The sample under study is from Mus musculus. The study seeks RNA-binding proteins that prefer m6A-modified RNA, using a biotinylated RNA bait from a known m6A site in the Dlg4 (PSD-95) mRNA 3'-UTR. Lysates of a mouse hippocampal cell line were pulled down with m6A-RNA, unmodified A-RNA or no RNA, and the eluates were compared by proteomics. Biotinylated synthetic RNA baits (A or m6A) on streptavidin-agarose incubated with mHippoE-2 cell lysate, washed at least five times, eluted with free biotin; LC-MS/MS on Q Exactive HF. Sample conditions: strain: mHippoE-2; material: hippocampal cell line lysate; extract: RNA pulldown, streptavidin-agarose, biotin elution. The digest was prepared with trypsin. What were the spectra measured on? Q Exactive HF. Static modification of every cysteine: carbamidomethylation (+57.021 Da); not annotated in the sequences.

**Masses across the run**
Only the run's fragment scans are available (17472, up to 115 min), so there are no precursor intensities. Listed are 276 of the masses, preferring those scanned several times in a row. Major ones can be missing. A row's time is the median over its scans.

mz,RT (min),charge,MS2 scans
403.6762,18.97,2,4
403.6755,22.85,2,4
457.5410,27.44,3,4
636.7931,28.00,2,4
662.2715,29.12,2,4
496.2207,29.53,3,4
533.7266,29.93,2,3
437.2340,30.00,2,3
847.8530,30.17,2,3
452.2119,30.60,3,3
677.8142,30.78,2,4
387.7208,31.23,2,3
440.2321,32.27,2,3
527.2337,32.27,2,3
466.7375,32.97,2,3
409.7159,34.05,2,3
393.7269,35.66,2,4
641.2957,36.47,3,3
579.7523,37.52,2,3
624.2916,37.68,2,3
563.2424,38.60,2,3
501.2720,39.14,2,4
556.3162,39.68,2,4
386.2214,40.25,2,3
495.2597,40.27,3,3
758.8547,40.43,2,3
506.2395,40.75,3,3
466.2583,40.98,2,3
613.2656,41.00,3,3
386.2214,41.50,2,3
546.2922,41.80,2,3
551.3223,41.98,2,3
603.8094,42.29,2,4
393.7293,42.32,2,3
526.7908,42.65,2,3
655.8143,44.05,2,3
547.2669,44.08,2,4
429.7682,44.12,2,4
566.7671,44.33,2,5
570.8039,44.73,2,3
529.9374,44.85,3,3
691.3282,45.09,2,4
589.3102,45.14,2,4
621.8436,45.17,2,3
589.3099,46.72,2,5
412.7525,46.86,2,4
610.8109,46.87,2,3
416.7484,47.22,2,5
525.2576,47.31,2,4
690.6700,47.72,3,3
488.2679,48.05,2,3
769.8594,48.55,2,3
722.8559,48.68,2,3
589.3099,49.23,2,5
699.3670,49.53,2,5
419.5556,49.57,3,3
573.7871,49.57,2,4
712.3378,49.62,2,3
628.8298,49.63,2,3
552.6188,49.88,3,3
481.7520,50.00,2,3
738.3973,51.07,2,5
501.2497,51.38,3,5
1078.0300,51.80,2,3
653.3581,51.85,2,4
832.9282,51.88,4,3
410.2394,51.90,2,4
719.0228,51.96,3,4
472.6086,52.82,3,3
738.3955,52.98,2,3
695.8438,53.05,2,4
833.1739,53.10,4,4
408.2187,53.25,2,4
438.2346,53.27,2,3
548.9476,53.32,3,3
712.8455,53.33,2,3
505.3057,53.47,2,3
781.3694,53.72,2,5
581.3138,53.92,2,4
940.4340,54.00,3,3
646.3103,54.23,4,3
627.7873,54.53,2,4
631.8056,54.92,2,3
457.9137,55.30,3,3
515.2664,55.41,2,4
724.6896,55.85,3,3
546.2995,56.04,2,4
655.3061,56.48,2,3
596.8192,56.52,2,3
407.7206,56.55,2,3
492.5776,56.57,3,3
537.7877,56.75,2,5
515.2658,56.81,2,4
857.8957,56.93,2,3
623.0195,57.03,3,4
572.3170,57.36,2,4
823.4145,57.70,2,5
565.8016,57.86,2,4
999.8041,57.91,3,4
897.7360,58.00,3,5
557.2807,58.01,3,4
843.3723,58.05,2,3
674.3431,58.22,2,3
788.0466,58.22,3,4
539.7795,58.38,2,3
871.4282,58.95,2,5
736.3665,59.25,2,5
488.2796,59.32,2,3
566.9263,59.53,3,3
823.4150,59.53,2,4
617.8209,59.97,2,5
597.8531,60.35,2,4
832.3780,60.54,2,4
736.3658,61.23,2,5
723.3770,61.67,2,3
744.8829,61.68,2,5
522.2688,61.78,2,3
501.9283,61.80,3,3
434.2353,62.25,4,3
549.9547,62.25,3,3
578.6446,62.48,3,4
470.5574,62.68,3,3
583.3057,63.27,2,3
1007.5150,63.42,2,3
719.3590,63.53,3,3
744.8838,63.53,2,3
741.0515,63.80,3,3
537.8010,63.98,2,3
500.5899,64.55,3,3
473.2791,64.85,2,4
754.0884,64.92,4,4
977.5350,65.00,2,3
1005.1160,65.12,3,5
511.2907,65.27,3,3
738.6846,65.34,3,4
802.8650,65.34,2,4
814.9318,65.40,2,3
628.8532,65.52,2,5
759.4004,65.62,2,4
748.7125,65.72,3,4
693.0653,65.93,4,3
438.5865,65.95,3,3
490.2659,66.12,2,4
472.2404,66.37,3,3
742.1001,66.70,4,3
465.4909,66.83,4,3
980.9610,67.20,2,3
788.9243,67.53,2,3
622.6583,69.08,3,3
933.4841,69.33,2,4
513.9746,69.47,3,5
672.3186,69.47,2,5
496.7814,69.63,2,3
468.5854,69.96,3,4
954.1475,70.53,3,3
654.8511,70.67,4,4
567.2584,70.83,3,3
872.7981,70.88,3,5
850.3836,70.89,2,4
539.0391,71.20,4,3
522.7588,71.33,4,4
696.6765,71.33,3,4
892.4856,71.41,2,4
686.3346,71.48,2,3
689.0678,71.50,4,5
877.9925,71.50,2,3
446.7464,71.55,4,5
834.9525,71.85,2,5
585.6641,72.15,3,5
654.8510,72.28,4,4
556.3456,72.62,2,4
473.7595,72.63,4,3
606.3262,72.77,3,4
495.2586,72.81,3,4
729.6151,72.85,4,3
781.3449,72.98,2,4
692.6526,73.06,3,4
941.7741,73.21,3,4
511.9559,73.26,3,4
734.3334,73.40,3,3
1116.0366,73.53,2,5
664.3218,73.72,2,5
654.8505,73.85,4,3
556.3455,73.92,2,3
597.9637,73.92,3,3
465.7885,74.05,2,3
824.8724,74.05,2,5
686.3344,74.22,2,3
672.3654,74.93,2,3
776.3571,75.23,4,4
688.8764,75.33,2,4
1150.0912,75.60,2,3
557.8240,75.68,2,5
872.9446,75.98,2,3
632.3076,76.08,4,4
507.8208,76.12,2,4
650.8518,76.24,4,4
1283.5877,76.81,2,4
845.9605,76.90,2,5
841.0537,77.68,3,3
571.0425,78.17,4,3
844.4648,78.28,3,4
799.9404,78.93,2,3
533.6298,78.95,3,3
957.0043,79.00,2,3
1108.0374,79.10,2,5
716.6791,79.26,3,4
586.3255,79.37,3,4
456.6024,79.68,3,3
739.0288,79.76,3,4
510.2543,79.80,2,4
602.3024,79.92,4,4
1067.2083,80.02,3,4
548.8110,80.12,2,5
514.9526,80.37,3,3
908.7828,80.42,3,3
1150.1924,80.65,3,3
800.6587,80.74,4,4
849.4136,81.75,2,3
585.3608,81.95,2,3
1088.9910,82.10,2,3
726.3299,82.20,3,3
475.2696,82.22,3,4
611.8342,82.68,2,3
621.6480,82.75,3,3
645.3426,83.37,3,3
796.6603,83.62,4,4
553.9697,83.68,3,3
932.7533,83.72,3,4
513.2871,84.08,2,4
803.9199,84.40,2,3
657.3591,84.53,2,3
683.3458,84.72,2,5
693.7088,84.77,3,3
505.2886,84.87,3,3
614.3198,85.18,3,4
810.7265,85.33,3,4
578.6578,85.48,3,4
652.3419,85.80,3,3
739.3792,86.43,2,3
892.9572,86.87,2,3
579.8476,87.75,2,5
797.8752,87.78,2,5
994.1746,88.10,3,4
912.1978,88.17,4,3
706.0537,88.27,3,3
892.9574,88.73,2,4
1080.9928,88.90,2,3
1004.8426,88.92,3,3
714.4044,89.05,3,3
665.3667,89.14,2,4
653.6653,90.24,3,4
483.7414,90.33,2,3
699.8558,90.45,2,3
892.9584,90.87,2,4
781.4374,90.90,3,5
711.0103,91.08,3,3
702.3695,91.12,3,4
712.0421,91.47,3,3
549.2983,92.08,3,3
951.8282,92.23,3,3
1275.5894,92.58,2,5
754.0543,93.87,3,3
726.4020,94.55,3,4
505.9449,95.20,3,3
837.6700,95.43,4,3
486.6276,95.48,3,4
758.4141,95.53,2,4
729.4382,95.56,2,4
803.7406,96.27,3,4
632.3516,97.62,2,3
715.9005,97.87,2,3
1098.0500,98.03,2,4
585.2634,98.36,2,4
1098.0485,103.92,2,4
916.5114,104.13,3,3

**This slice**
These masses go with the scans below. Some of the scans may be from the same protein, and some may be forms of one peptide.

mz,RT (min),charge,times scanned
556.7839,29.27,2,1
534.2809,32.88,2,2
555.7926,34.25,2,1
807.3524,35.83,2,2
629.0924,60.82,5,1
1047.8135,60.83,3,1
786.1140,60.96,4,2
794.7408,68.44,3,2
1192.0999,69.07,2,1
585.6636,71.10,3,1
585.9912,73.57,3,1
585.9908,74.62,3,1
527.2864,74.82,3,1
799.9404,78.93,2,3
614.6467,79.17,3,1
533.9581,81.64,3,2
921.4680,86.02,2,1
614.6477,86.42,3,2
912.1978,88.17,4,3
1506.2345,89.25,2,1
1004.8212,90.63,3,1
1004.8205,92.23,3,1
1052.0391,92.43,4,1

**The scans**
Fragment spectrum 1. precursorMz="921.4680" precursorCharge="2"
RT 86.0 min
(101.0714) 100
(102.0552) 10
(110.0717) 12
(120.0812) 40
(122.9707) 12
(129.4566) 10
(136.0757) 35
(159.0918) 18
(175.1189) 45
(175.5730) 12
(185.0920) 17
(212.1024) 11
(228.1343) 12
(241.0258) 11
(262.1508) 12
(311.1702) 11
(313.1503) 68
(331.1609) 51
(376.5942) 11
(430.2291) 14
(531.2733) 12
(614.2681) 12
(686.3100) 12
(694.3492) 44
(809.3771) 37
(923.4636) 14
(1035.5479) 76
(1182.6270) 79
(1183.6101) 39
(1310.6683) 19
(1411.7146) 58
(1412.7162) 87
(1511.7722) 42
Fragment matches: y1 +R 175.12 | y5 694.35 | y6 +D 809.38 | y8 +IL 1035.55 | y11 +TQ[Deamidated]F 1412.72 | y12 +V 1511.77 | b3 +TTQ 331.16 | b4 +V 430.23 | b5 +T 531.27 | b2-18 185.09 | b3-18 313.15 | internal QV 228.13 | immonium Q 101.07 | immonium E 102.06 | immonium F 120.08 | immonium Y 136.08
Match: TTQVTQ[Deamidated]FILDNYIER
Match probability: 0.40
From: ATP-dependent DNA/RNA helicase DHX36 (Dhx36, Q8VHK9), if the peptide is right

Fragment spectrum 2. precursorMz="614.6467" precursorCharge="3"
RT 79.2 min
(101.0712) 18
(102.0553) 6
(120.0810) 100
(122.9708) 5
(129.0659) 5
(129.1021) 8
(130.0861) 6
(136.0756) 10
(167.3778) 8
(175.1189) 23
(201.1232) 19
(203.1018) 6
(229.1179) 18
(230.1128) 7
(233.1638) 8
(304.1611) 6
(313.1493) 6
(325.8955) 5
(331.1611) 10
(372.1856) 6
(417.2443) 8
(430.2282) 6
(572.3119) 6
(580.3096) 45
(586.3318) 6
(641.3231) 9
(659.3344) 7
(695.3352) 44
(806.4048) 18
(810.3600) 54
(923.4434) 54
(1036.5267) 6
Fragment matches: y1 +R 175.12 | y2 +E 304.16 | y3 +I 417.24 | y4 +Y 580.31 | y5 +N[Deamidated] 695.34 | y6 +D 810.36 | y7 +L 923.44 | y8 +I 1036.53 | b2 +TT 203.10 | b3 +Q 331.16 | b4 +V 430.23 | b6 +TQ 659.33 | b7 +F 806.40 | b3-18 313.15 | b6-18 641.32 | internal VT 201.12 | internal LD 229.12 | internal TQ 230.11 | immonium Q 101.07 | immonium E 102.06 | immonium F 120.08 | immonium Y 136.08
Match: TTQVTQFILDN[Deamidated]YIER
Match probability: 0.99
From: ATP-dependent DNA/RNA helicase DHX36 (Dhx36, Q8VHK9)

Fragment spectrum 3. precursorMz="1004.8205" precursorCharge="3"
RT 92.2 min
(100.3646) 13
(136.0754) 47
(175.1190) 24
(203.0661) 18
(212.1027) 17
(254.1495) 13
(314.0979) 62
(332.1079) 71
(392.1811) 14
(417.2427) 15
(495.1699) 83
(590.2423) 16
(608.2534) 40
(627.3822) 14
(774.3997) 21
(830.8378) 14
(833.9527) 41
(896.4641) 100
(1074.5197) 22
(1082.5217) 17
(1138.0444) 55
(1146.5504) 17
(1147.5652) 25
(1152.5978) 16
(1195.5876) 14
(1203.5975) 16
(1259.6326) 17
Fragment matches: y1 +R 175.12 | y3 +LQ[Deamidated] 417.24 | y6 +LED 774.40 | y9 +QHL 1152.60 | y15^2 896.46 | y18^2 +ENE 1082.52 | y19^2 +Q 1146.55 | y21^2 +LL 1259.63 | b2 +DS 203.07 | b3 +E 332.11 | b4 +Y 495.17 | b5 +L 608.25 | y19-17^2 1138.04 | b3-18 314.10 | b5-18 590.24 | internal PN 212.10 | immonium Y 136.08
Match: DSEYLLQENEPNLSLDQHLLEDLQ[Deamidated]R
Match probability: 0.85
From: ATP-dependent DNA/RNA helicase DHX36 (Dhx36, Q8VHK9)

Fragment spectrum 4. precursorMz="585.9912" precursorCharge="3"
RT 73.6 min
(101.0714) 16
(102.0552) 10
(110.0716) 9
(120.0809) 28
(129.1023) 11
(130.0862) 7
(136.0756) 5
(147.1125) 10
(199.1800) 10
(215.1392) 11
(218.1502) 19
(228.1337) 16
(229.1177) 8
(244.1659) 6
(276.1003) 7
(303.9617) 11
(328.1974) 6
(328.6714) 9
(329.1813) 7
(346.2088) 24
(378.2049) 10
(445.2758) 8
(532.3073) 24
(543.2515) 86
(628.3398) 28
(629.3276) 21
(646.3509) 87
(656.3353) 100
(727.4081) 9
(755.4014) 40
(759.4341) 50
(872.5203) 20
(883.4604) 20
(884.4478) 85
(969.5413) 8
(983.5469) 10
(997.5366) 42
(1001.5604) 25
Fragment matches: y1 +K 147.11 | y2 +A 218.15 | y3 +Q 346.21 | y4 +V 445.28 | y5 +S 532.31 | y6 +N 646.35 | y7 +L 759.43 | y8 +L 872.52 | y9 +Q[Deamidated] 1001.56 | b4 543.25 | b5 +I 656.34 | b5^2 328.67 | b6 +V 755.40 | b6^2 378.20 | b7 +Q[Deamidated] 884.45 | b8 +L 997.54 | y1-18 129.10 | y1-17 130.09 | y3-18 328.20 | y3-17 329.18 | y6-18 628.34 | y6-17 629.33 | y9-18 983.55 | a6 727.41 | a8 969.54 | internal LN 228.13 | internal VQ[Deamidated] 229.12 | immonium Q 101.07 | immonium E 102.06
Match: REEQIVQ[Deamidated]LLNSVQAK
Match probability: 0.99
From: ATP-dependent DNA/RNA helicase DHX36 (Dhx36, Q8VHK9)

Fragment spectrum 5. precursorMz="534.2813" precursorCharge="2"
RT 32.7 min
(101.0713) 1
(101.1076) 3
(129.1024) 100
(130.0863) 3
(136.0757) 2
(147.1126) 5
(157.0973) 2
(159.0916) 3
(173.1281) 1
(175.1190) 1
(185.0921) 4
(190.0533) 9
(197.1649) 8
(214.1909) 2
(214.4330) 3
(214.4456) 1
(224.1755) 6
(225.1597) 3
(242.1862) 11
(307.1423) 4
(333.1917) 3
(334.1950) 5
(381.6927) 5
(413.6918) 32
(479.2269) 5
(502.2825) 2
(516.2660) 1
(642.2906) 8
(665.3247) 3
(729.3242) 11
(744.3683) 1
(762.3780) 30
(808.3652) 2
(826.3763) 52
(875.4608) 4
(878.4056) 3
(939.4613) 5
Fragment matches: y1 +K 147.11 | y4 +GM[Oxidation]Q 479.23 | y5 +Y 642.29 | y6 +S 729.32 | y7 +P 826.38 | y7^2 413.69 | y8 +L 939.46 | b2 +KL 242.19 | y1-18 129.10 | y1-17 130.09 | y6-64 665.32 | y7-64 762.38 | y7-18 808.37 | y7-64^2 381.69 | y8-64 875.46 | b2-18 224.18 | b2-17 225.16 | a1 101.11 | a2 214.19 | p-64^2 502.28 | internal PS-28 157.10 | internal PS 185.09 | immonium Q 101.07 | immonium Y 136.08
Match: KLPSYGM[Oxidation]QK
Match probability: 0.99
From: ATP-dependent DNA/RNA helicase DHX36 (Dhx36, Q8VHK9)

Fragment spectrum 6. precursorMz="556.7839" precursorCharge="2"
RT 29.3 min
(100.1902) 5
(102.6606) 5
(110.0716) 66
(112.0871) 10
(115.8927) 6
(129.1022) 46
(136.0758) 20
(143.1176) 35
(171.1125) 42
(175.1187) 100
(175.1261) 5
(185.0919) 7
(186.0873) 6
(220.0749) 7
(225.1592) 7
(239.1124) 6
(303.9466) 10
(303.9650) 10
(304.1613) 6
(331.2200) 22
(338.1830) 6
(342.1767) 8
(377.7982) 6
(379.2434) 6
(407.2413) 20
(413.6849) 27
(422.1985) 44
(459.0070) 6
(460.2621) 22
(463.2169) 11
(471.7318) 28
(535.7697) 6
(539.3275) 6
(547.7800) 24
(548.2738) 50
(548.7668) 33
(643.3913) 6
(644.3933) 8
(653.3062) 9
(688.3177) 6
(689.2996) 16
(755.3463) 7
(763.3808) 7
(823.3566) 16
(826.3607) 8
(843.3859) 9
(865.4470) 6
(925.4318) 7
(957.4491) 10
Fragment matches: y1 +R 175.12 | y2 +R 331.22 | y3 +E 460.26 | y6 +HMD 843.39 | y6^2 422.20 | y7^2 +V 471.73 | b2 +AV 171.11 | b4 +VH 407.24 | b6 +MD 653.31 | y5-18 688.32 | y5-17 689.30 | y6-17 826.36 | y6-17^2 413.68 | y7-17 925.43 | y7-17^2 463.22 | a2 143.12 | a4 379.24 | p-18^2 547.78 | p-17^2 548.27 | immonium H 110.07 | immonium R-17 112.09
Match: AVVHMDERR
Match probability: 0.99
From: ATP-dependent DNA/RNA helicase DHX36 (Dhx36, Q8VHK9)

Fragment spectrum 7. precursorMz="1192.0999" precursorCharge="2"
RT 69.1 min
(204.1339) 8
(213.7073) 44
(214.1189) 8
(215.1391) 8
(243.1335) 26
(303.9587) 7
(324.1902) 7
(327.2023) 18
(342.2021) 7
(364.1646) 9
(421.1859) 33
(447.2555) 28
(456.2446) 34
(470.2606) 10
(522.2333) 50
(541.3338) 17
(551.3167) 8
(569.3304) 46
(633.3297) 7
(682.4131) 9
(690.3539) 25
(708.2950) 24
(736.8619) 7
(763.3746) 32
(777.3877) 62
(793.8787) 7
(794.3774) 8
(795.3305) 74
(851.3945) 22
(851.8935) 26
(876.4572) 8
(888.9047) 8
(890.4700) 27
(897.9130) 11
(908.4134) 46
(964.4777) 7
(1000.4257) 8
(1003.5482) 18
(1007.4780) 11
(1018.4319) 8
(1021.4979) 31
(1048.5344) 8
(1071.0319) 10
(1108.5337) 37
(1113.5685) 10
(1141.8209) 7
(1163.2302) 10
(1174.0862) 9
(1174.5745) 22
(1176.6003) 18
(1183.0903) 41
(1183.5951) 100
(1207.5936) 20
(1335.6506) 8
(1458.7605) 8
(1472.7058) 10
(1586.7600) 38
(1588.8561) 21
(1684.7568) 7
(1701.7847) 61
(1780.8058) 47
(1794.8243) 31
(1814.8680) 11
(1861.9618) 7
Fragment matches: y2 +GK 204.13 | y3 +C 364.16 | y4 +G 421.19 | y5 +T 522.23 | y7 +GE 708.30 | y8 +S 795.33 | y9 +I 908.41 | y10 +V 1007.48 | y11 +T 1108.53 | y12 +V 1207.59 | y13 +Q 1335.65 | y14 +H 1472.71 | y14^2 736.86 | y15 +N 1586.76 | y15^2 793.88 | y16 +N[Deamidated] 1701.78 | y16^2 851.39 | y17 +I 1814.87 | y18^2 +L 964.48 | y19^2 +N 1021.50 | y20^2 +V 1071.03 | b2 +EL 243.13 | b3 +V 342.20 | b4 +N 456.24 | b5 +L 569.33 | b6 +I 682.41 | b9 +N[Deamidated]NH 1048.53 | b10 +Q 1176.60 | b14 1588.86 | b17 +SGE 1861.96 | y16-17 1684.76 | b3-18 324.19 | b5-18 551.32 | b13-17 1458.76 | a2 215.14 | a5 541.33 | p-18^2 1183.09 | p-17^2 1183.60 | internal VN 214.12 | internal LVN 327.20 | y15^2+i 794.38 | y16^2+i 851.89
Match: ELVNLIN[Deamidated]NHQVTVISGETGCGK
Match probability: 0.85
Other candidates: ELVNLINN[Deamidated]HQVTVISGETGCGK (prob. 0.15)
From: ATP-dependent DNA/RNA helicase DHX36 (Dhx36, Q8VHK9)

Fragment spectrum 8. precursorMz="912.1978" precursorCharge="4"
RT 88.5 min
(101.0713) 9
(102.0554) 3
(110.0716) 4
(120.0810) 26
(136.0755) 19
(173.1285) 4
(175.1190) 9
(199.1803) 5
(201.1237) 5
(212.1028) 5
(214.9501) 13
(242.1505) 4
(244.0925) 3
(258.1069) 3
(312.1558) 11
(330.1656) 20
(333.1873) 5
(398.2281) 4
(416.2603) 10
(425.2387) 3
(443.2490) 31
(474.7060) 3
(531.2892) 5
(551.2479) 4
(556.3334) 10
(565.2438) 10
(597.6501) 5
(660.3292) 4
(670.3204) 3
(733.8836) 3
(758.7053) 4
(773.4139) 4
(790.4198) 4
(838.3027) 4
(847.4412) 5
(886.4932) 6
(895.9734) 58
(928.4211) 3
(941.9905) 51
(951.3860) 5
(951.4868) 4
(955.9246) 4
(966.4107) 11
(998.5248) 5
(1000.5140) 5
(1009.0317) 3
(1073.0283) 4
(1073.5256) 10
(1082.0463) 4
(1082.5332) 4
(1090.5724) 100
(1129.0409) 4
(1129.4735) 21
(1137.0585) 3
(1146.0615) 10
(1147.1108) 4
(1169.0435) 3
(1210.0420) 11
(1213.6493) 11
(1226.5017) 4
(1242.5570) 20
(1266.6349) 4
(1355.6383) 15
Fragment matches: y1 +R 175.12 | y3 +LQ 416.26 | y4 +D 531.29 | y5 +E 660.33 | y6 +L 773.41 | y7 +L 886.49 | y10 +DQH 1266.63 | y12^2 +SL 733.88 | y13^2 +L 790.42 | y14^2 +N 847.44 | y15^2 +P 895.97 | y15^3 597.65 | y18^2 +ENE 1082.05 | y19^2 +Q 1146.06 | b8 966.41 | b9 +Y 1129.47 | b9^2 565.24 | b10 +L 1242.56 | b11 +L 1355.64 | b15^2 928.42 | y16-18^2 951.49 | y18-18^2 1073.03 | y18-17^2 1073.53 | y19-18^2 1137.06 | b8-18^2 474.71 | immonium Q 101.07 | immonium E 102.06 | immonium H 110.07 | immonium Y 136.08
Match: SYIDRDSEYLLQENEPNLSLDQHLLEDLQR
Match probability: 0.98
From: ATP-dependent DNA/RNA helicase DHX36 (Dhx36, Q8VHK9)

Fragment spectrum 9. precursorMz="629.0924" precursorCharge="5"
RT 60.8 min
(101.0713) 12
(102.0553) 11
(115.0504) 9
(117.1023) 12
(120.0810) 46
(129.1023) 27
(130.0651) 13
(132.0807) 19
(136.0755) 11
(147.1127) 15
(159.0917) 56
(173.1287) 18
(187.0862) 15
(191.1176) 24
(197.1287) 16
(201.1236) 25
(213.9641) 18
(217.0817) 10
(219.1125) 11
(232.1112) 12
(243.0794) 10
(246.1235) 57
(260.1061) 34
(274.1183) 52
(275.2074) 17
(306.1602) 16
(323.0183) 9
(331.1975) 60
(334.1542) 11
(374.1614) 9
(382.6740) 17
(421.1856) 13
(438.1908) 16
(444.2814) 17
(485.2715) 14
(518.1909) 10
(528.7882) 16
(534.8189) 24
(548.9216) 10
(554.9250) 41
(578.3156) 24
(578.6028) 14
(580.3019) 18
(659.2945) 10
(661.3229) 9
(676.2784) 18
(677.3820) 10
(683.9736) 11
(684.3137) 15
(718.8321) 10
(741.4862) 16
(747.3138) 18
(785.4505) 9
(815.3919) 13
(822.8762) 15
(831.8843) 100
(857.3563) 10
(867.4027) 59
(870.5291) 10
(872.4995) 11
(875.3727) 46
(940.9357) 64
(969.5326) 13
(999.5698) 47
Fragment matches: y1 +K 147.11 | y2 +K 275.21 | y5 +SSE 578.32 | y6 +V 677.38 | y12^2 661.32 | y13^2 +D 718.83 | y15^2 +PE 831.88 | y15^3 554.93 | y16^2 +A 867.40 | y16^3 578.60 | y17^2 +F 940.94 | b2 +TD 217.08 | b5^2 +KDS 274.12 | b6 +E 676.28 | b7 +A 747.31 | b7^2 374.16 | b8 +Q 875.37 | b8^2 438.19 | y1-18 129.10 | y15-18^2 822.88 | b8-18 857.36 | internal IS-28 173.13 | internal FA-28 191.12 | internal IS 201.12 | internal FA 219.11 | internal WF-28 306.16 | internal WF 334.15 | internal SWF 421.19 | immonium Q 101.07 | immonium E 102.06 | immonium F 120.08 | immonium Y 136.08 | immonium W 159.09
Match: TDKDSEAQISWFAPEDHGYGTEVSSEKK
Match probability: 0.99
From: ATP-dependent DNA/RNA helicase DHX36 (Dhx36, Q8VHK9)

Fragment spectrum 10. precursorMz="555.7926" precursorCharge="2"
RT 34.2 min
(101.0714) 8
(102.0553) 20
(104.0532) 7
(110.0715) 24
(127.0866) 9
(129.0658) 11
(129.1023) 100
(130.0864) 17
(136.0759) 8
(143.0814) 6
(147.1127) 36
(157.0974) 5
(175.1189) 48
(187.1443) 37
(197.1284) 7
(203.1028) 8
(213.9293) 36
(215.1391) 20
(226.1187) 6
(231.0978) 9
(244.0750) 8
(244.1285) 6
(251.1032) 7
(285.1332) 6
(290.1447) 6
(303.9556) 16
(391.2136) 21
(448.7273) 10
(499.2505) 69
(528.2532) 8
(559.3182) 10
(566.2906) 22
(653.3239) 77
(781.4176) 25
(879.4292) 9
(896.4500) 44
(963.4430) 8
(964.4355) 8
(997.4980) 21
Fragment matches: y1 +R 175.12 | y2 +D 290.14 | y4 +YI 566.29 | y5 +S 653.32 | y6 +K 781.42 | y6^2 391.21 | y7 +D 896.45 | y7^2 448.73 | y8 +T 997.50 | y8^2 499.25 | b2 +IT 215.14 | y7-17 879.43 | b2-18 197.13 | a2 187.14 | internal DK 244.13 | internal SY 251.10 | immonium Y 136.08
Match: ITDKSYIDR
Match probability: 0.99
From: ATP-dependent DNA/RNA helicase DHX36 (Dhx36, Q8VHK9)

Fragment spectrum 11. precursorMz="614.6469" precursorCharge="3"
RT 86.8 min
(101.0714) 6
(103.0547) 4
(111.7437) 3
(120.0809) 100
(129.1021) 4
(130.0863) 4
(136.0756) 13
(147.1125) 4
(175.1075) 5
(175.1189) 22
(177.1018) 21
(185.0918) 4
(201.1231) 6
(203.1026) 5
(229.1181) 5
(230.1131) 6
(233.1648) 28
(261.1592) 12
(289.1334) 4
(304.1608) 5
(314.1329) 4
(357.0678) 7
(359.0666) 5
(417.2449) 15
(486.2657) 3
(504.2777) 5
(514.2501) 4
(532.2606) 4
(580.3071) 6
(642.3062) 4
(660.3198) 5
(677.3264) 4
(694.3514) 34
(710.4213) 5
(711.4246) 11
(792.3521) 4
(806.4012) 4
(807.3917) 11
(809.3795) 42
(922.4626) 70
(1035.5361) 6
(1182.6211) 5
The same precursor as scan 2, but 8 min later. A modification may sit on another residue here, which would move the fragments between the two sites. Shared peaks include that scan's b2, y1, y2, y3 and y4.
Fragment matches: y1 +R 175.12 | y2 +E 304.16 | y3 +I 417.24 | y4 +Y 580.31 | y5 +N 694.35 | y6 +D 809.38 | y7 +L 922.46 | y9 +FI 1182.62 | b2 +TT 203.10 | b5 +Q[Deamidated]VT 532.26 | b6 +Q 660.32 | b7 +F 807.39 | y5-17 677.33 | y6-17 792.35 | b2-18 185.09 | b3-18 314.13 | b5-18 514.25 | b6-18 642.31 | a2 175.11 | internal VT 201.12 | internal Q[Deamidated]V 229.12 | internal TQ 230.11 | internal FI-28 233.16 | internal FI 261.16 | immonium Q 101.07 | immonium F 120.08 | immonium Y 136.08
Match: TTQ[Deamidated]VTQFILDNYIER
Match probability: 0.98
From: ATP-dependent DNA/RNA helicase DHX36 (Dhx36, Q8VHK9)

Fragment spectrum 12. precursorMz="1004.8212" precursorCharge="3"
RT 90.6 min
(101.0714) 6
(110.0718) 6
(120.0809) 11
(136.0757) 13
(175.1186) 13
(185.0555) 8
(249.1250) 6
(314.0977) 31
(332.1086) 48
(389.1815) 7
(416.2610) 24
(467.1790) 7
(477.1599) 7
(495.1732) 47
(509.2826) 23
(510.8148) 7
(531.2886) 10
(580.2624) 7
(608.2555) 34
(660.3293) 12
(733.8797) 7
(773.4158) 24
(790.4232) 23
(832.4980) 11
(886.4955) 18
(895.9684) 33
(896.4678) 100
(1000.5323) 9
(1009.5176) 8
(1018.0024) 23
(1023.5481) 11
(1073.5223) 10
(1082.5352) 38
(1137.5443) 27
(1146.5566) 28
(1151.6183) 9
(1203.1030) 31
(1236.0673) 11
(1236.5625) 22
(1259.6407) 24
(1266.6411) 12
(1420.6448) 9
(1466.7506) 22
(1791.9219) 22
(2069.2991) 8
Same precursor as scan 3, but 2 min earlier. A modification may sit on another residue here, which would move the fragments between the two sites. The peaks in common include that scan's b3, b4, b5, y1, y15^2, y18^2, y19^2 and y21^2.
Fragment matches: y1 +R 175.12 | y3 +LQ 416.26 | y4 +D 531.29 | y5 +E 660.33 | y6 +L 773.42 | y7 +L 886.50 | y8 +H 1023.55 | y9 +Q 1151.62 | y10 +D 1266.64 | y12 +SL 1466.75 | y12^2 733.88 | y13^2 +L 790.42 | y15 +PN[Deamidated] 1791.92 | y15^2 896.47 | y17^2 +NE 1018.00 | y18^2 +E 1082.54 | y19^2 +Q 1146.56 | y20^2 +L 1203.10 | y21^2 +L 1259.64 | b3 +DSE 332.11 | b4 +Y 495.17 | b5 +L 608.26 | y18-18^2 1073.52 | y19-18^2 1137.54 | b2-18 185.06 | b3-18 314.10 | b4-18 477.16 | a4 467.18 | a5 580.26 | immonium Q 101.07 | immonium H 110.07 | immonium Y 136.08
Match: DSEYLLQENEPN[Deamidated]LSLDQHLLEDLQR
Match probability: 0.95
From: ATP-dependent DNA/RNA helicase DHX36 (Dhx36, Q8VHK9)

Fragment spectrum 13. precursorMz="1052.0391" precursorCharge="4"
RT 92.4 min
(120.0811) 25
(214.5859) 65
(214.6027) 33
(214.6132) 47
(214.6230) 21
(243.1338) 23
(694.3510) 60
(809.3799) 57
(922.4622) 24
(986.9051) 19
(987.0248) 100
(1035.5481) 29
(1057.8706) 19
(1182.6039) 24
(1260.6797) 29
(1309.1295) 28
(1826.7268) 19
Fragment matches: y5 694.35 | y6 +D 809.38 | y7 +L 922.46 | y8 +I 1035.55 | y9 +F 1182.60 | y23^2 1309.13 | b2 +EL 243.13 | immonium F 120.08
Match: ELVNLINNHQVTVISGETGCGKTTQVTQFILDNYIER as its M+1 isotope
Match probability: 0.50
From: ATP-dependent DNA/RNA helicase DHX36 (Dhx36, Q8VHK9), if the peptide is right

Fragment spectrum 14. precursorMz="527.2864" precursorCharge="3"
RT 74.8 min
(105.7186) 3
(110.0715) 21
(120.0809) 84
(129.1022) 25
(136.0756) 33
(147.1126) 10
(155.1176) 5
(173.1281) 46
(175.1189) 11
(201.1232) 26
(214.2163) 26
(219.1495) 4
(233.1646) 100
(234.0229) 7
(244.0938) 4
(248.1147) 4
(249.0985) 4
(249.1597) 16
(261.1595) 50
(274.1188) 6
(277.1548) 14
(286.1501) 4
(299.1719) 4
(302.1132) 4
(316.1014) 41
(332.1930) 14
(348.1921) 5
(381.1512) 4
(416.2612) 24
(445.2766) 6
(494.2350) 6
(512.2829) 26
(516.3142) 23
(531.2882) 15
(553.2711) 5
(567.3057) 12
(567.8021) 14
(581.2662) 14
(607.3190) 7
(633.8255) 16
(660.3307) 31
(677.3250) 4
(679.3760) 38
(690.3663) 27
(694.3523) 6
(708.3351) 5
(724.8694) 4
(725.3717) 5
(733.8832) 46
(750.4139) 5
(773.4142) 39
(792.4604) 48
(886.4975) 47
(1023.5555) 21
Against scan 8, the neutral mass is about 2065.92 Da lighter. Recurring here: that scan's y1, y3, y4, y5, y6, y7 and y12^2.
Fragment matches: y1 +R 175.12 | y3 +LQ 416.26 | y4 +D 531.29 | y5 +E 660.33 | y6 +L 773.41 | y7 +L 886.50 | y8 +H 1023.56 | y8^2 512.28 | y10^2 +DQ 633.83 | y11^2 +L 690.37 | y12^2 +S 733.88 | b2 +LS 201.12 | b6 694.35 | y2-17 286.15 | y9-18^2 567.31 | y9-17^2 567.80 | y12-17^2 725.37 | b6-17 677.33 | a2 173.13 | internal DQ 244.09 | internal DQH 381.15 | internal LDQH 494.24 | immonium H 110.07
Match: LSLDQHLLEDLQR
Match probability: 0.99
From: ATP-dependent DNA/RNA helicase DHX36 (Dhx36, Q8VHK9)

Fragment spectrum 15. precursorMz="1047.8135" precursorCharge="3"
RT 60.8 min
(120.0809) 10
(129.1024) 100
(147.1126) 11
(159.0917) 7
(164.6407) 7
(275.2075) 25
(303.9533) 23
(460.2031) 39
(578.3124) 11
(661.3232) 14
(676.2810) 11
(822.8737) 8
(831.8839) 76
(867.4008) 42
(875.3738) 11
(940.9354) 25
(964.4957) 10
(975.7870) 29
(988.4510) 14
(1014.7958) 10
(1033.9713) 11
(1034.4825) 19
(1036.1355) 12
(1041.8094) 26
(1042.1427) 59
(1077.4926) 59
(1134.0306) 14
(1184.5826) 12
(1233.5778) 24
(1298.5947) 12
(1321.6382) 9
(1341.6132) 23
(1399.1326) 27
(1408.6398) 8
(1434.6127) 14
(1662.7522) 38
The same neutral mass as scan 9, at another charge and at about the same time. Recurring here: that scan's b8, y1, y2, y5, y12^2, y15^2, y16^2 and y17^2.
Fragment matches: y1 +K 147.11 | y2 +K 275.21 | y5 +SSE 578.31 | y9 964.50 | y11 +GY 1184.58 | y12 +H 1321.64 | y12^2 661.32 | y15 +PED 1662.75 | y15^2 831.88 | y16^2 +A 867.40 | y17^2 +F 940.94 | y18^2 +W 1033.97 | y19^2 +S 1077.49 | y20^2 +I 1134.03 | y22^2 +AQ 1233.58 | y24^2 +SE 1341.61 | y25^2 +D 1399.13 | y26^3 +K 975.79 | b4 460.20 | b6 +SE 676.28 | b8 +AQ 875.37 | b9 +I 988.45 | b12 +SWF 1408.64 | y1-18 129.10 | y15-18^2 822.87 | p-18^3 1041.81 | p-17^3 1042.14 | immonium F 120.08 | immonium W 159.09
Match: TDKDSEAQISWFAPEDHGYGTEVSSEKK
Match probability: 0.99
From: ATP-dependent DNA/RNA helicase DHX36 (Dhx36, Q8VHK9)

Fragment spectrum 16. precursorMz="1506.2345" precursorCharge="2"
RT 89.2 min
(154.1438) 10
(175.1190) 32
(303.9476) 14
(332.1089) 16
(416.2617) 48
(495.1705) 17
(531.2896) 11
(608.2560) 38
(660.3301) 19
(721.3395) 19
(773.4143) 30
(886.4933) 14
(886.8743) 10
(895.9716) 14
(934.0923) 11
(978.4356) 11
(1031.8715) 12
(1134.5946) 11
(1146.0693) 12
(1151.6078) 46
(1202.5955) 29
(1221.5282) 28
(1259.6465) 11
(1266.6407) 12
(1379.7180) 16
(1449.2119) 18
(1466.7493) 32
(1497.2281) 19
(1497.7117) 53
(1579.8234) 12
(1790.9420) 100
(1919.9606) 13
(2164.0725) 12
Relative to scan 3, the neutral mass is about 0.99 Da lighter. Shared peaks include that scan's b3, b4, b5 and y1. Shifted by that mass, divided by the ion's charge: scan 3's y3 to 416.26, y6 to 773.41, y9 to 1151.61, y15^2 to 895.97, y19^2 to 1146.07.
Fragment matches: y1 +R 175.12 | y3 +LQ 416.26 | y4 +D 531.29 | y5 +E 660.33 | y6 +L 773.41 | y7 +L 886.49 | y9 +QH 1151.61 | y10 +D 1266.64 | y11 +L 1379.72 | y12 +S 1466.75 | y13 +L 1579.82 | y15 +PN 1790.94 | y15^2 895.97 | y16 +E 1919.96 | y19^2 +QEN 1146.07 | y20^2 +L 1202.60 | b3 +DSE 332.11 | b4 +Y 495.17 | b5 +L 608.26 | b6 +L 721.34 | b8 +QE 978.44 | b10 +NE 1221.53 | y9-17 1134.59 | p-18^2 1497.23 | p-17^2 1497.71
Match: DSEYLLQENEPNLSLDQHLLEDLQR
Match probability: 0.99
From: ATP-dependent DNA/RNA helicase DHX36 (Dhx36, Q8VHK9)

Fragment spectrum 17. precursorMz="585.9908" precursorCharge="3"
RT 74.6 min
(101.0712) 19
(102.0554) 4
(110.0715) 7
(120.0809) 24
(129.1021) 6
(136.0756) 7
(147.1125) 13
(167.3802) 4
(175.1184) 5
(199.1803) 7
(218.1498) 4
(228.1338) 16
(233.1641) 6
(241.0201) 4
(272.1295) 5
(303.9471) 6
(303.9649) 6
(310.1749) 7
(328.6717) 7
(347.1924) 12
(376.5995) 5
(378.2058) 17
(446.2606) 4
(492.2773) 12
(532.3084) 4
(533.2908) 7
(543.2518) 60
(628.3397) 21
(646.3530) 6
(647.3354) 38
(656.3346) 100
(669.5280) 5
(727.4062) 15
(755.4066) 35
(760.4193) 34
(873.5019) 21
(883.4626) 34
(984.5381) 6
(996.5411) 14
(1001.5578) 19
Same precursor as scan 4. A modification may sit on another residue here, which would move the fragments between the two sites. The peaks in common include that scan's b4, b5, b5^2, b6, b6^2, y1, y2 and y9.
Fragment matches: y1 +K 147.11 | y2 +A 218.15 | y3 +Q[Deamidated] 347.19 | y4 +V 446.26 | y5 +S 533.29 | y6 +N 647.34 | y7 +L 760.42 | y8 +L 873.50 | y9 +Q 1001.56 | b4 543.25 | b4^2 272.13 | b5 +I 656.33 | b5^2 328.67 | b6 +V 755.41 | b6^2 378.21 | b7 +Q 883.46 | b8 +L 996.54 | y1-18 129.10 | y9-17 984.54 | y9-18^2 492.28 | a5 628.34 | a6 727.41 | internal VQ 228.13 | immonium Q 101.07 | immonium E 102.06
Match: REEQIVQLLNSVQ[Deamidated]AK
Match probability: 0.95
From: ATP-dependent DNA/RNA helicase DHX36 (Dhx36, Q8VHK9)

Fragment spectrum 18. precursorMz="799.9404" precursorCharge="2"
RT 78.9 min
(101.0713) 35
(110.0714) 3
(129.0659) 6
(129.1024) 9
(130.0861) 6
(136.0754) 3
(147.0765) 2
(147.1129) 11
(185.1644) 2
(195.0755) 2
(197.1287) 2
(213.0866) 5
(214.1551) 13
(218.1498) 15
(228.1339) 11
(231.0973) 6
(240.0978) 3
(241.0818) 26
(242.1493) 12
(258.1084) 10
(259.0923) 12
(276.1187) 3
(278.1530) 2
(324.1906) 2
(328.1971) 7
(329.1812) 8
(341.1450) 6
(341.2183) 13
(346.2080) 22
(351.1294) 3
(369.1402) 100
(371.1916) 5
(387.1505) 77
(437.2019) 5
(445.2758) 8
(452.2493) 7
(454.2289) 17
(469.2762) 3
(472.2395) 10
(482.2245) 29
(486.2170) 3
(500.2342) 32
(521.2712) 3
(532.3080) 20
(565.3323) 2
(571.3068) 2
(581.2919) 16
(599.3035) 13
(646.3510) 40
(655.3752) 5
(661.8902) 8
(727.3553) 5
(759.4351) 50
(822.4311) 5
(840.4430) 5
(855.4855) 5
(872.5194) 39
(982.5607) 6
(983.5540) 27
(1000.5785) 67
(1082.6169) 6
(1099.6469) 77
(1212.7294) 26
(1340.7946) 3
Compared with scan 4, the neutral mass is about 157.09 Da lighter. Shared peaks include scan 4's y1, y2, y3, y4, y5, y6, y7 and y8. Shifted by that mass: that scan's b7 to 727.36 (b6 here), b8 to 840.44 (b7 here).
Fragment matches: y1 +K 147.11 | y2 +A 218.15 | y3 +Q 346.21 | y4 +V 445.28 | y5 +S 532.31 | y6 +N 646.35 | y7 +L 759.44 | y8 +L 872.52 | y9 +Q 1000.58 | y10 +V 1099.65 | y11 +I 1212.73 | y12 +Q 1340.79 | b2 +EE 259.09 | b3 +Q 387.15 | b4 +I 500.23 | b5 +V 599.30 | b6 +Q 727.36 | b7 +L 840.44 | y1-18 129.10 | y1-17 130.09 | y3-18 328.20 | y3-17 329.18 | y8-17 855.49 | y9-18 982.56 | y9-17 983.55 | y10-17 1082.62 | y12-18^2 661.89 | b2-18 241.08 | b3-18 369.14 | b4-18 482.22 | b5-18 581.29 | b7-18 822.43 | a2 231.10 | a4 472.24 | a5 571.31 | internal QI-28 214.16 | internal VQ 228.13 | internal EQ-18 240.10 | internal QI 242.15 | internal EQ 258.11 | internal QIV 341.22 | internal EQI 371.19 | internal QIVQ 469.28 | immonium Q 101.07
Match: EEQIVQLLNSVQAK
Match probability: 0.99
From: ATP-dependent DNA/RNA helicase DHX36 (Dhx36, Q8VHK9)

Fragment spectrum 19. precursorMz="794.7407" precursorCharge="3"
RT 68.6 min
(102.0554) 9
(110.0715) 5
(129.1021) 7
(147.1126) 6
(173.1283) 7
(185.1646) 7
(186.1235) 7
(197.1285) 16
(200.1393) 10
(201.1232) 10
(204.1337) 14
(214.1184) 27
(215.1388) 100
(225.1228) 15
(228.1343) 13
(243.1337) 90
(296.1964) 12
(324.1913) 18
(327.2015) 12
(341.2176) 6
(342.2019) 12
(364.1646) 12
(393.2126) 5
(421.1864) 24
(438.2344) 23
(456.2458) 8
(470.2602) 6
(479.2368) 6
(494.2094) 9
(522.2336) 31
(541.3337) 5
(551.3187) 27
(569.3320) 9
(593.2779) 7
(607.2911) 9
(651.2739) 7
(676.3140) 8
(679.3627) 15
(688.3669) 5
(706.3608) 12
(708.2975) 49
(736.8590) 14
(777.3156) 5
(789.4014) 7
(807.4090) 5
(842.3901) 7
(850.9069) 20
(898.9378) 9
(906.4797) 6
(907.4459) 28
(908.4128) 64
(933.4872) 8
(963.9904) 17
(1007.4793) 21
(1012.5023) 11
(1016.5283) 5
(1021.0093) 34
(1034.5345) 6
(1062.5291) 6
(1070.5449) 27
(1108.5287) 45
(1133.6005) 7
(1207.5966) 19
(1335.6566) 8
Relative to scan 7, this peptide measures about 0.98 Da lighter. The peaks in common include that scan's y5, y7, y9, y10, y11, y12, y13 and y14^2. Shifted by that mass, divided by the ion's charge: that scan's y16^2 to 850.91, y18^2 to 963.99, y19^2 to 1021.01, y20^2 to 1070.54.
Fragment matches: y1 +K 147.11 | y2 +G 204.13 | y3 +C 364.16 | y4 +G 421.19 | y5 +T 522.23 | y6 +E 651.27 | y7 +G 708.30 | y9 +IS 908.41 | y10 +V 1007.48 | y11 +T 1108.53 | y12 +V 1207.60 | y13 +Q 1335.66 | y14^2 +H 736.86 | y16^2 +NN 850.91 | y17^2 +I 907.45 | y18^2 +L 963.99 | y19^2 +N 1021.01 | y20^2 +V 1070.54 | b2 +EL 243.13 | b3 +V 342.20 | b4 +N 456.25 | b5 +L 569.33 | b12^2 688.37 | y1-18 129.10 | y2-18 186.12 | y8-18 777.32 | y16-17^2 842.39 | y17-17^2 898.94 | y19-17^2 1012.50 | b2-18 225.12 | b3-18 324.19 | b4-18 438.23 | b5-18 551.32 | b12-18^2 679.36 | a1 102.06 | a2 215.14 | a5 541.33 | internal VT-28 173.13 | internal NL-28 200.14 | internal VT 201.12 | internal VN 214.12 | internal NL 228.13 | internal LVN 327.20 | internal NLI 341.22 | internal INNH 479.24 | internal NNHQ 494.21 | immonium H 110.07
Match: ELVNLINNHQVTVISGETGCGK
Match probability: 0.99
From: ATP-dependent DNA/RNA helicase DHX36 (Dhx36, Q8VHK9)

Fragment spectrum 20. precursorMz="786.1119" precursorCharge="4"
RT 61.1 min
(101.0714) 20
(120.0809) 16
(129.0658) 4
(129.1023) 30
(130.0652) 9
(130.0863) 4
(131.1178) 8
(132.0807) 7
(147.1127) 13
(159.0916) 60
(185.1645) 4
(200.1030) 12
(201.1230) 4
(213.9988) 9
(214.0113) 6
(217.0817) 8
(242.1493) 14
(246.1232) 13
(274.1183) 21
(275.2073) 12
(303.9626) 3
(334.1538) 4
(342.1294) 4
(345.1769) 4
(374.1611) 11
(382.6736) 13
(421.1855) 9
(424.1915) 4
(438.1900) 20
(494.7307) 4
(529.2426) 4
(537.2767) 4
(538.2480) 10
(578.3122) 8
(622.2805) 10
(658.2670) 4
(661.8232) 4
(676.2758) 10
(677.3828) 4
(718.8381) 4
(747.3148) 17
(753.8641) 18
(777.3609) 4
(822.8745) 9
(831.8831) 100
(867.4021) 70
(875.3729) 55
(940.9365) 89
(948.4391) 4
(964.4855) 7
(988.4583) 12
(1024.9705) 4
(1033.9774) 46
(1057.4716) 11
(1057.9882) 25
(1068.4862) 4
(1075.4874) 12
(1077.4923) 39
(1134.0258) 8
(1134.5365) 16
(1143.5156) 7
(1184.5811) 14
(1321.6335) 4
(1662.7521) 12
Same neutral mass as scan 15, in a different charge state and at about the same time. Shared peaks include that scan's y12, y15, y15^2, y16^2, y17^2, y18^2, y19^2 and y20^2.
Fragment matches: y1 +K 147.11 | y2 +K 275.21 | y5 +SSE 578.31 | y6 +V 677.38 | y9 +GTE 964.49 | y11 +GY 1184.58 | y12 +H 1321.63 | y13^2 +D 718.84 | y15 +PE 1662.75 | y15^2 831.88 | y16^2 +A 867.40 | y17^2 +F 940.94 | y18^2 +W 1033.98 | y19^2 +S 1077.49 | y20^2 +I 1134.03 | b2 +TD 217.08 | b3 +K 345.18 | b5^2 +DS 274.12 | b6 +E 676.28 | b7 +A 747.31 | b7^2 374.16 | b8 +Q 875.37 | b8^2 438.19 | b9 +I 988.46 | b9^2 494.73 | b10 +S 1075.49 | b10^2 538.25 | y1-18 129.10 | y1-17 130.09 | y15-18^2 822.87 | y18-18^2 1024.97 | y19-18^2 1068.49 | b6-18 658.27 | b10-18 1057.47 | b10-18^2 529.24 | b11-18^2 622.28 | internal AQ 200.10 | internal IS 201.12 | internal QI 242.15 | internal WF 334.15 | internal PED 342.13 | internal SWF 421.19 | immonium Q 101.07 | immonium F 120.08 | immonium W 159.09 | y20^2+i 1134.54
Match: TDKDSEAQISWFAPEDHGYGTEVSSEKK
Match probability: 0.99
From: ATP-dependent DNA/RNA helicase DHX36 (Dhx36, Q8VHK9)

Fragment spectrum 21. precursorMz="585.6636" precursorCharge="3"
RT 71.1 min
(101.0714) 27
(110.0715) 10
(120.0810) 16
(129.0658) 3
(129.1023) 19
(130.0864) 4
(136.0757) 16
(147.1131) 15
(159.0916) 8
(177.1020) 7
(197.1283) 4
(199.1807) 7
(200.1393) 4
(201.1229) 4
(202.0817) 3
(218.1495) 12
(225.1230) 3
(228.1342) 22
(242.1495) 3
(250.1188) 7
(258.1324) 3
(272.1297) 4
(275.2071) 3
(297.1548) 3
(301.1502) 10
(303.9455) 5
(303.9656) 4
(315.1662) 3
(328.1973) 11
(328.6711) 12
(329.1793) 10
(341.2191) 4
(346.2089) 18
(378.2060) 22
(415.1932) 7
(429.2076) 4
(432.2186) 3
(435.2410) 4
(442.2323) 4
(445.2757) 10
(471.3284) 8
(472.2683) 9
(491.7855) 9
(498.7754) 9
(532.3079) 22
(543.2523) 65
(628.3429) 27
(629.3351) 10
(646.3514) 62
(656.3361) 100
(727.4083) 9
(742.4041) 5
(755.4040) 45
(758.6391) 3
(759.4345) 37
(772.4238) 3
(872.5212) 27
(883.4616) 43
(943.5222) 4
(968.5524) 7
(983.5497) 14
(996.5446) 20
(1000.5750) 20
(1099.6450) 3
Compared with scan 17, the neutral mass is about 0.98 Da lighter. Shared peaks include that scan's b5, b5^2, b6, b6^2, b7, b8, y1 and y2. Shifted by that mass: scan 17's y3 to 346.21, y4 to 445.28, y5 to 532.31, y6 to 646.35, y7 to 759.43.
Fragment matches: y1 +K 147.11 | y2 +A 218.15 | y3 +Q 346.21 | y4 +V 445.28 | y5 +S 532.31 | y6 +N 646.35 | y7 +L 759.43 | y8 +L 872.52 | y9 +Q 1000.58 | y10 +V 1099.65 | b3 +REE 415.19 | b4 +Q 543.25 | b4^2 272.13 | b5 +I 656.34 | b5^2 328.67 | b6 +V 755.40 | b6^2 378.21 | b7 +Q 883.46 | b7^2 442.23 | b8 +L 996.54 | b8^2 498.78 | y1-18 129.10 | y1-17 130.09 | y2-18 200.14 | y2-17 201.12 | y3-18 328.20 | y3-17 329.18 | y6-18 628.34 | y6-17^2 315.17 | y7-17 742.40 | y9-17 983.55 | y9-18^2 491.79 | a6 727.41 | a8 968.55 | internal NS 202.08 | internal VQ 228.13 | internal QI 242.15 | internal NSV 301.15 | internal QIV 341.22 | internal NSVQ 429.21 | immonium Q 101.07
Match: REEQIVQLLNSVQAK
Match probability: 0.99
From: ATP-dependent DNA/RNA helicase DHX36 (Dhx36, Q8VHK9)

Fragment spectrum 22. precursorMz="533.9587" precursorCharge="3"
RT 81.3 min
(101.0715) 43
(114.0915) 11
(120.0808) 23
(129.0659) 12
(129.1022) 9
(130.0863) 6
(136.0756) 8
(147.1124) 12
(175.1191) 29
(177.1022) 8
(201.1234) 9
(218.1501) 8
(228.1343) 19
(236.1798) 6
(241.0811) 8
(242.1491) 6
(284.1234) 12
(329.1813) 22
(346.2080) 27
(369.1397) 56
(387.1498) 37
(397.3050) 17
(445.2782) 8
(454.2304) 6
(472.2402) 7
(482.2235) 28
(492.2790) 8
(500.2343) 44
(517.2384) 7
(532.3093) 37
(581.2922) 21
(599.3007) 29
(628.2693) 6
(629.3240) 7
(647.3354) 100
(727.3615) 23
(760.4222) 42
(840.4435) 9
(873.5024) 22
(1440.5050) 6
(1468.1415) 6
Relative to scan 18, the neutral mass is about 0.99 Da heavier. Recurring here: scan 18's b5, b6, b7, y1, y2, y3, y4 and y5. Moved by the same mass: scan 18's y6 to 647.34, y7 to 760.42, y8 to 873.50.
Fragment matches: y1 +K 147.11 | y2 +A 218.15 | y3 +Q 346.21 | y4 +V 445.28 | y5 +S 532.31 | y6 +N[Deamidated] 647.34 | y7 +L 760.42 | y8 +L 873.50 | b3 +EEQ 387.15 | b4 +I 500.23 | b5 +V 599.30 | b6 +Q 727.36 | b7 +L 840.44 | y1-18 129.10 | y1-17 130.09 | y2-17 201.12 | y3-17 329.18 | y6-18 629.32 | y9-18^2 492.28 | b2-18 241.08 | b3-18 369.14 | b4-18 482.22 | b5-18 581.29 | a4 472.24 | internal VQ 228.13 | internal QI 242.15 | immonium Q 101.07
Match: EEQIVQLLN[Deamidated]SVQAK
Match probability: 0.99
From: ATP-dependent DNA/RNA helicase DHX36 (Dhx36, Q8VHK9)

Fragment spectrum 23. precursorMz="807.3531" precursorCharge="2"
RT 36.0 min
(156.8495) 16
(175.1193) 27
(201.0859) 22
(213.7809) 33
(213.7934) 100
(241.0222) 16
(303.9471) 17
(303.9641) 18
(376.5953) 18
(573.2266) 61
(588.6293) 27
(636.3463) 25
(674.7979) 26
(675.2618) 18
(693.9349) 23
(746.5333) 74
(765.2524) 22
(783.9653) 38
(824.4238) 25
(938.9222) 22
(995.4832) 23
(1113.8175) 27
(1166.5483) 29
Fragment matches: y1 +R 175.12 | y5 636.35 | y7 +ST 824.42 | y9 +GN 995.48 | y11 +GN 1166.55 | b2 +AE 201.09
Match: AESCGNGNSTGYQIR
Match probability: 0.90
From: ATP-dependent DNA/RNA helicase DHX36 (Dhx36, Q8VHK9)

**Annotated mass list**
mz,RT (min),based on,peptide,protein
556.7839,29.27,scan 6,AVVHMDERR,Dhx36
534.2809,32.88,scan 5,KLPSYGM[Oxidation]QK,Dhx36
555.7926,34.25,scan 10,ITDKSYIDR,Dhx36
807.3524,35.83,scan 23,AESCGNGNSTGYQIR,Dhx36
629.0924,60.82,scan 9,TDKDSEAQISWFAPEDHGYGTEVSSEKK,Dhx36
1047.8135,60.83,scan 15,TDKDSEAQISWFAPEDHGYGTEVSSEKK,Dhx36
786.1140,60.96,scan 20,TDKDSEAQISWFAPEDHGYGTEVSSEKK,Dhx36
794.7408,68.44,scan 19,ELVNLINNHQVTVISGETGCGK,Dhx36
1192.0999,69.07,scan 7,ELVNLIN[Deamidated]NHQVTVISGETGCGK (site uncertain),Dhx36
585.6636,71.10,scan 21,REEQIVQLLNSVQAK,Dhx36
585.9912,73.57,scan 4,REEQIVQ[Deamidated]LLNSVQAK,Dhx36
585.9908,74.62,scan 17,REEQIVQLLNSVQ[Deamidated]AK,Dhx36
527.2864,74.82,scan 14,LSLDQHLLEDLQR,Dhx36
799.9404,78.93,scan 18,EEQIVQLLNSVQAK,Dhx36
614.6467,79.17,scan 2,TTQVTQFILDN[Deamidated]YIER,Dhx36
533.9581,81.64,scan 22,EEQIVQLLN[Deamidated]SVQAK,Dhx36
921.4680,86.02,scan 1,TTQVTQ[Deamidated]FILDNYIER (only a guess),"Dhx36, if the peptide is right"
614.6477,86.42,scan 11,TTQ[Deamidated]VTQFILDNYIER,Dhx36
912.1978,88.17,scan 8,SYIDRDSEYLLQENEPNLSLDQHLLEDLQR,Dhx36
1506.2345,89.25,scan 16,DSEYLLQENEPNLSLDQHLLEDLQR,Dhx36
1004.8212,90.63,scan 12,DSEYLLQENEPN[Deamidated]LSLDQHLLEDLQR,Dhx36
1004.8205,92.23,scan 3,DSEYLLQENEPNLSLDQHLLEDLQ[Deamidated]R,Dhx36
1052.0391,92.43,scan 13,ELVNLINNHQVTVISGETGCGKTTQVTQFILDNYIER as its M+1 isotope (uncertain),"Dhx36, if the peptide is right"

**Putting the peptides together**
- Scans 2, 3, 4, 5, 6, 7, 8, 9, 10, 11, 12, 14, 15, 16, 17, 18, 19, 20, 21, 22 and 23: 12 peptides of ATP-dependent DNA/RNA helicase DHX36 (Dhx36, Q8VHK9). These scans cover residues 76-126, 150-183, 199-244 and 274-288 of its 1001 residues. Scans 1 and 13 may belong here too.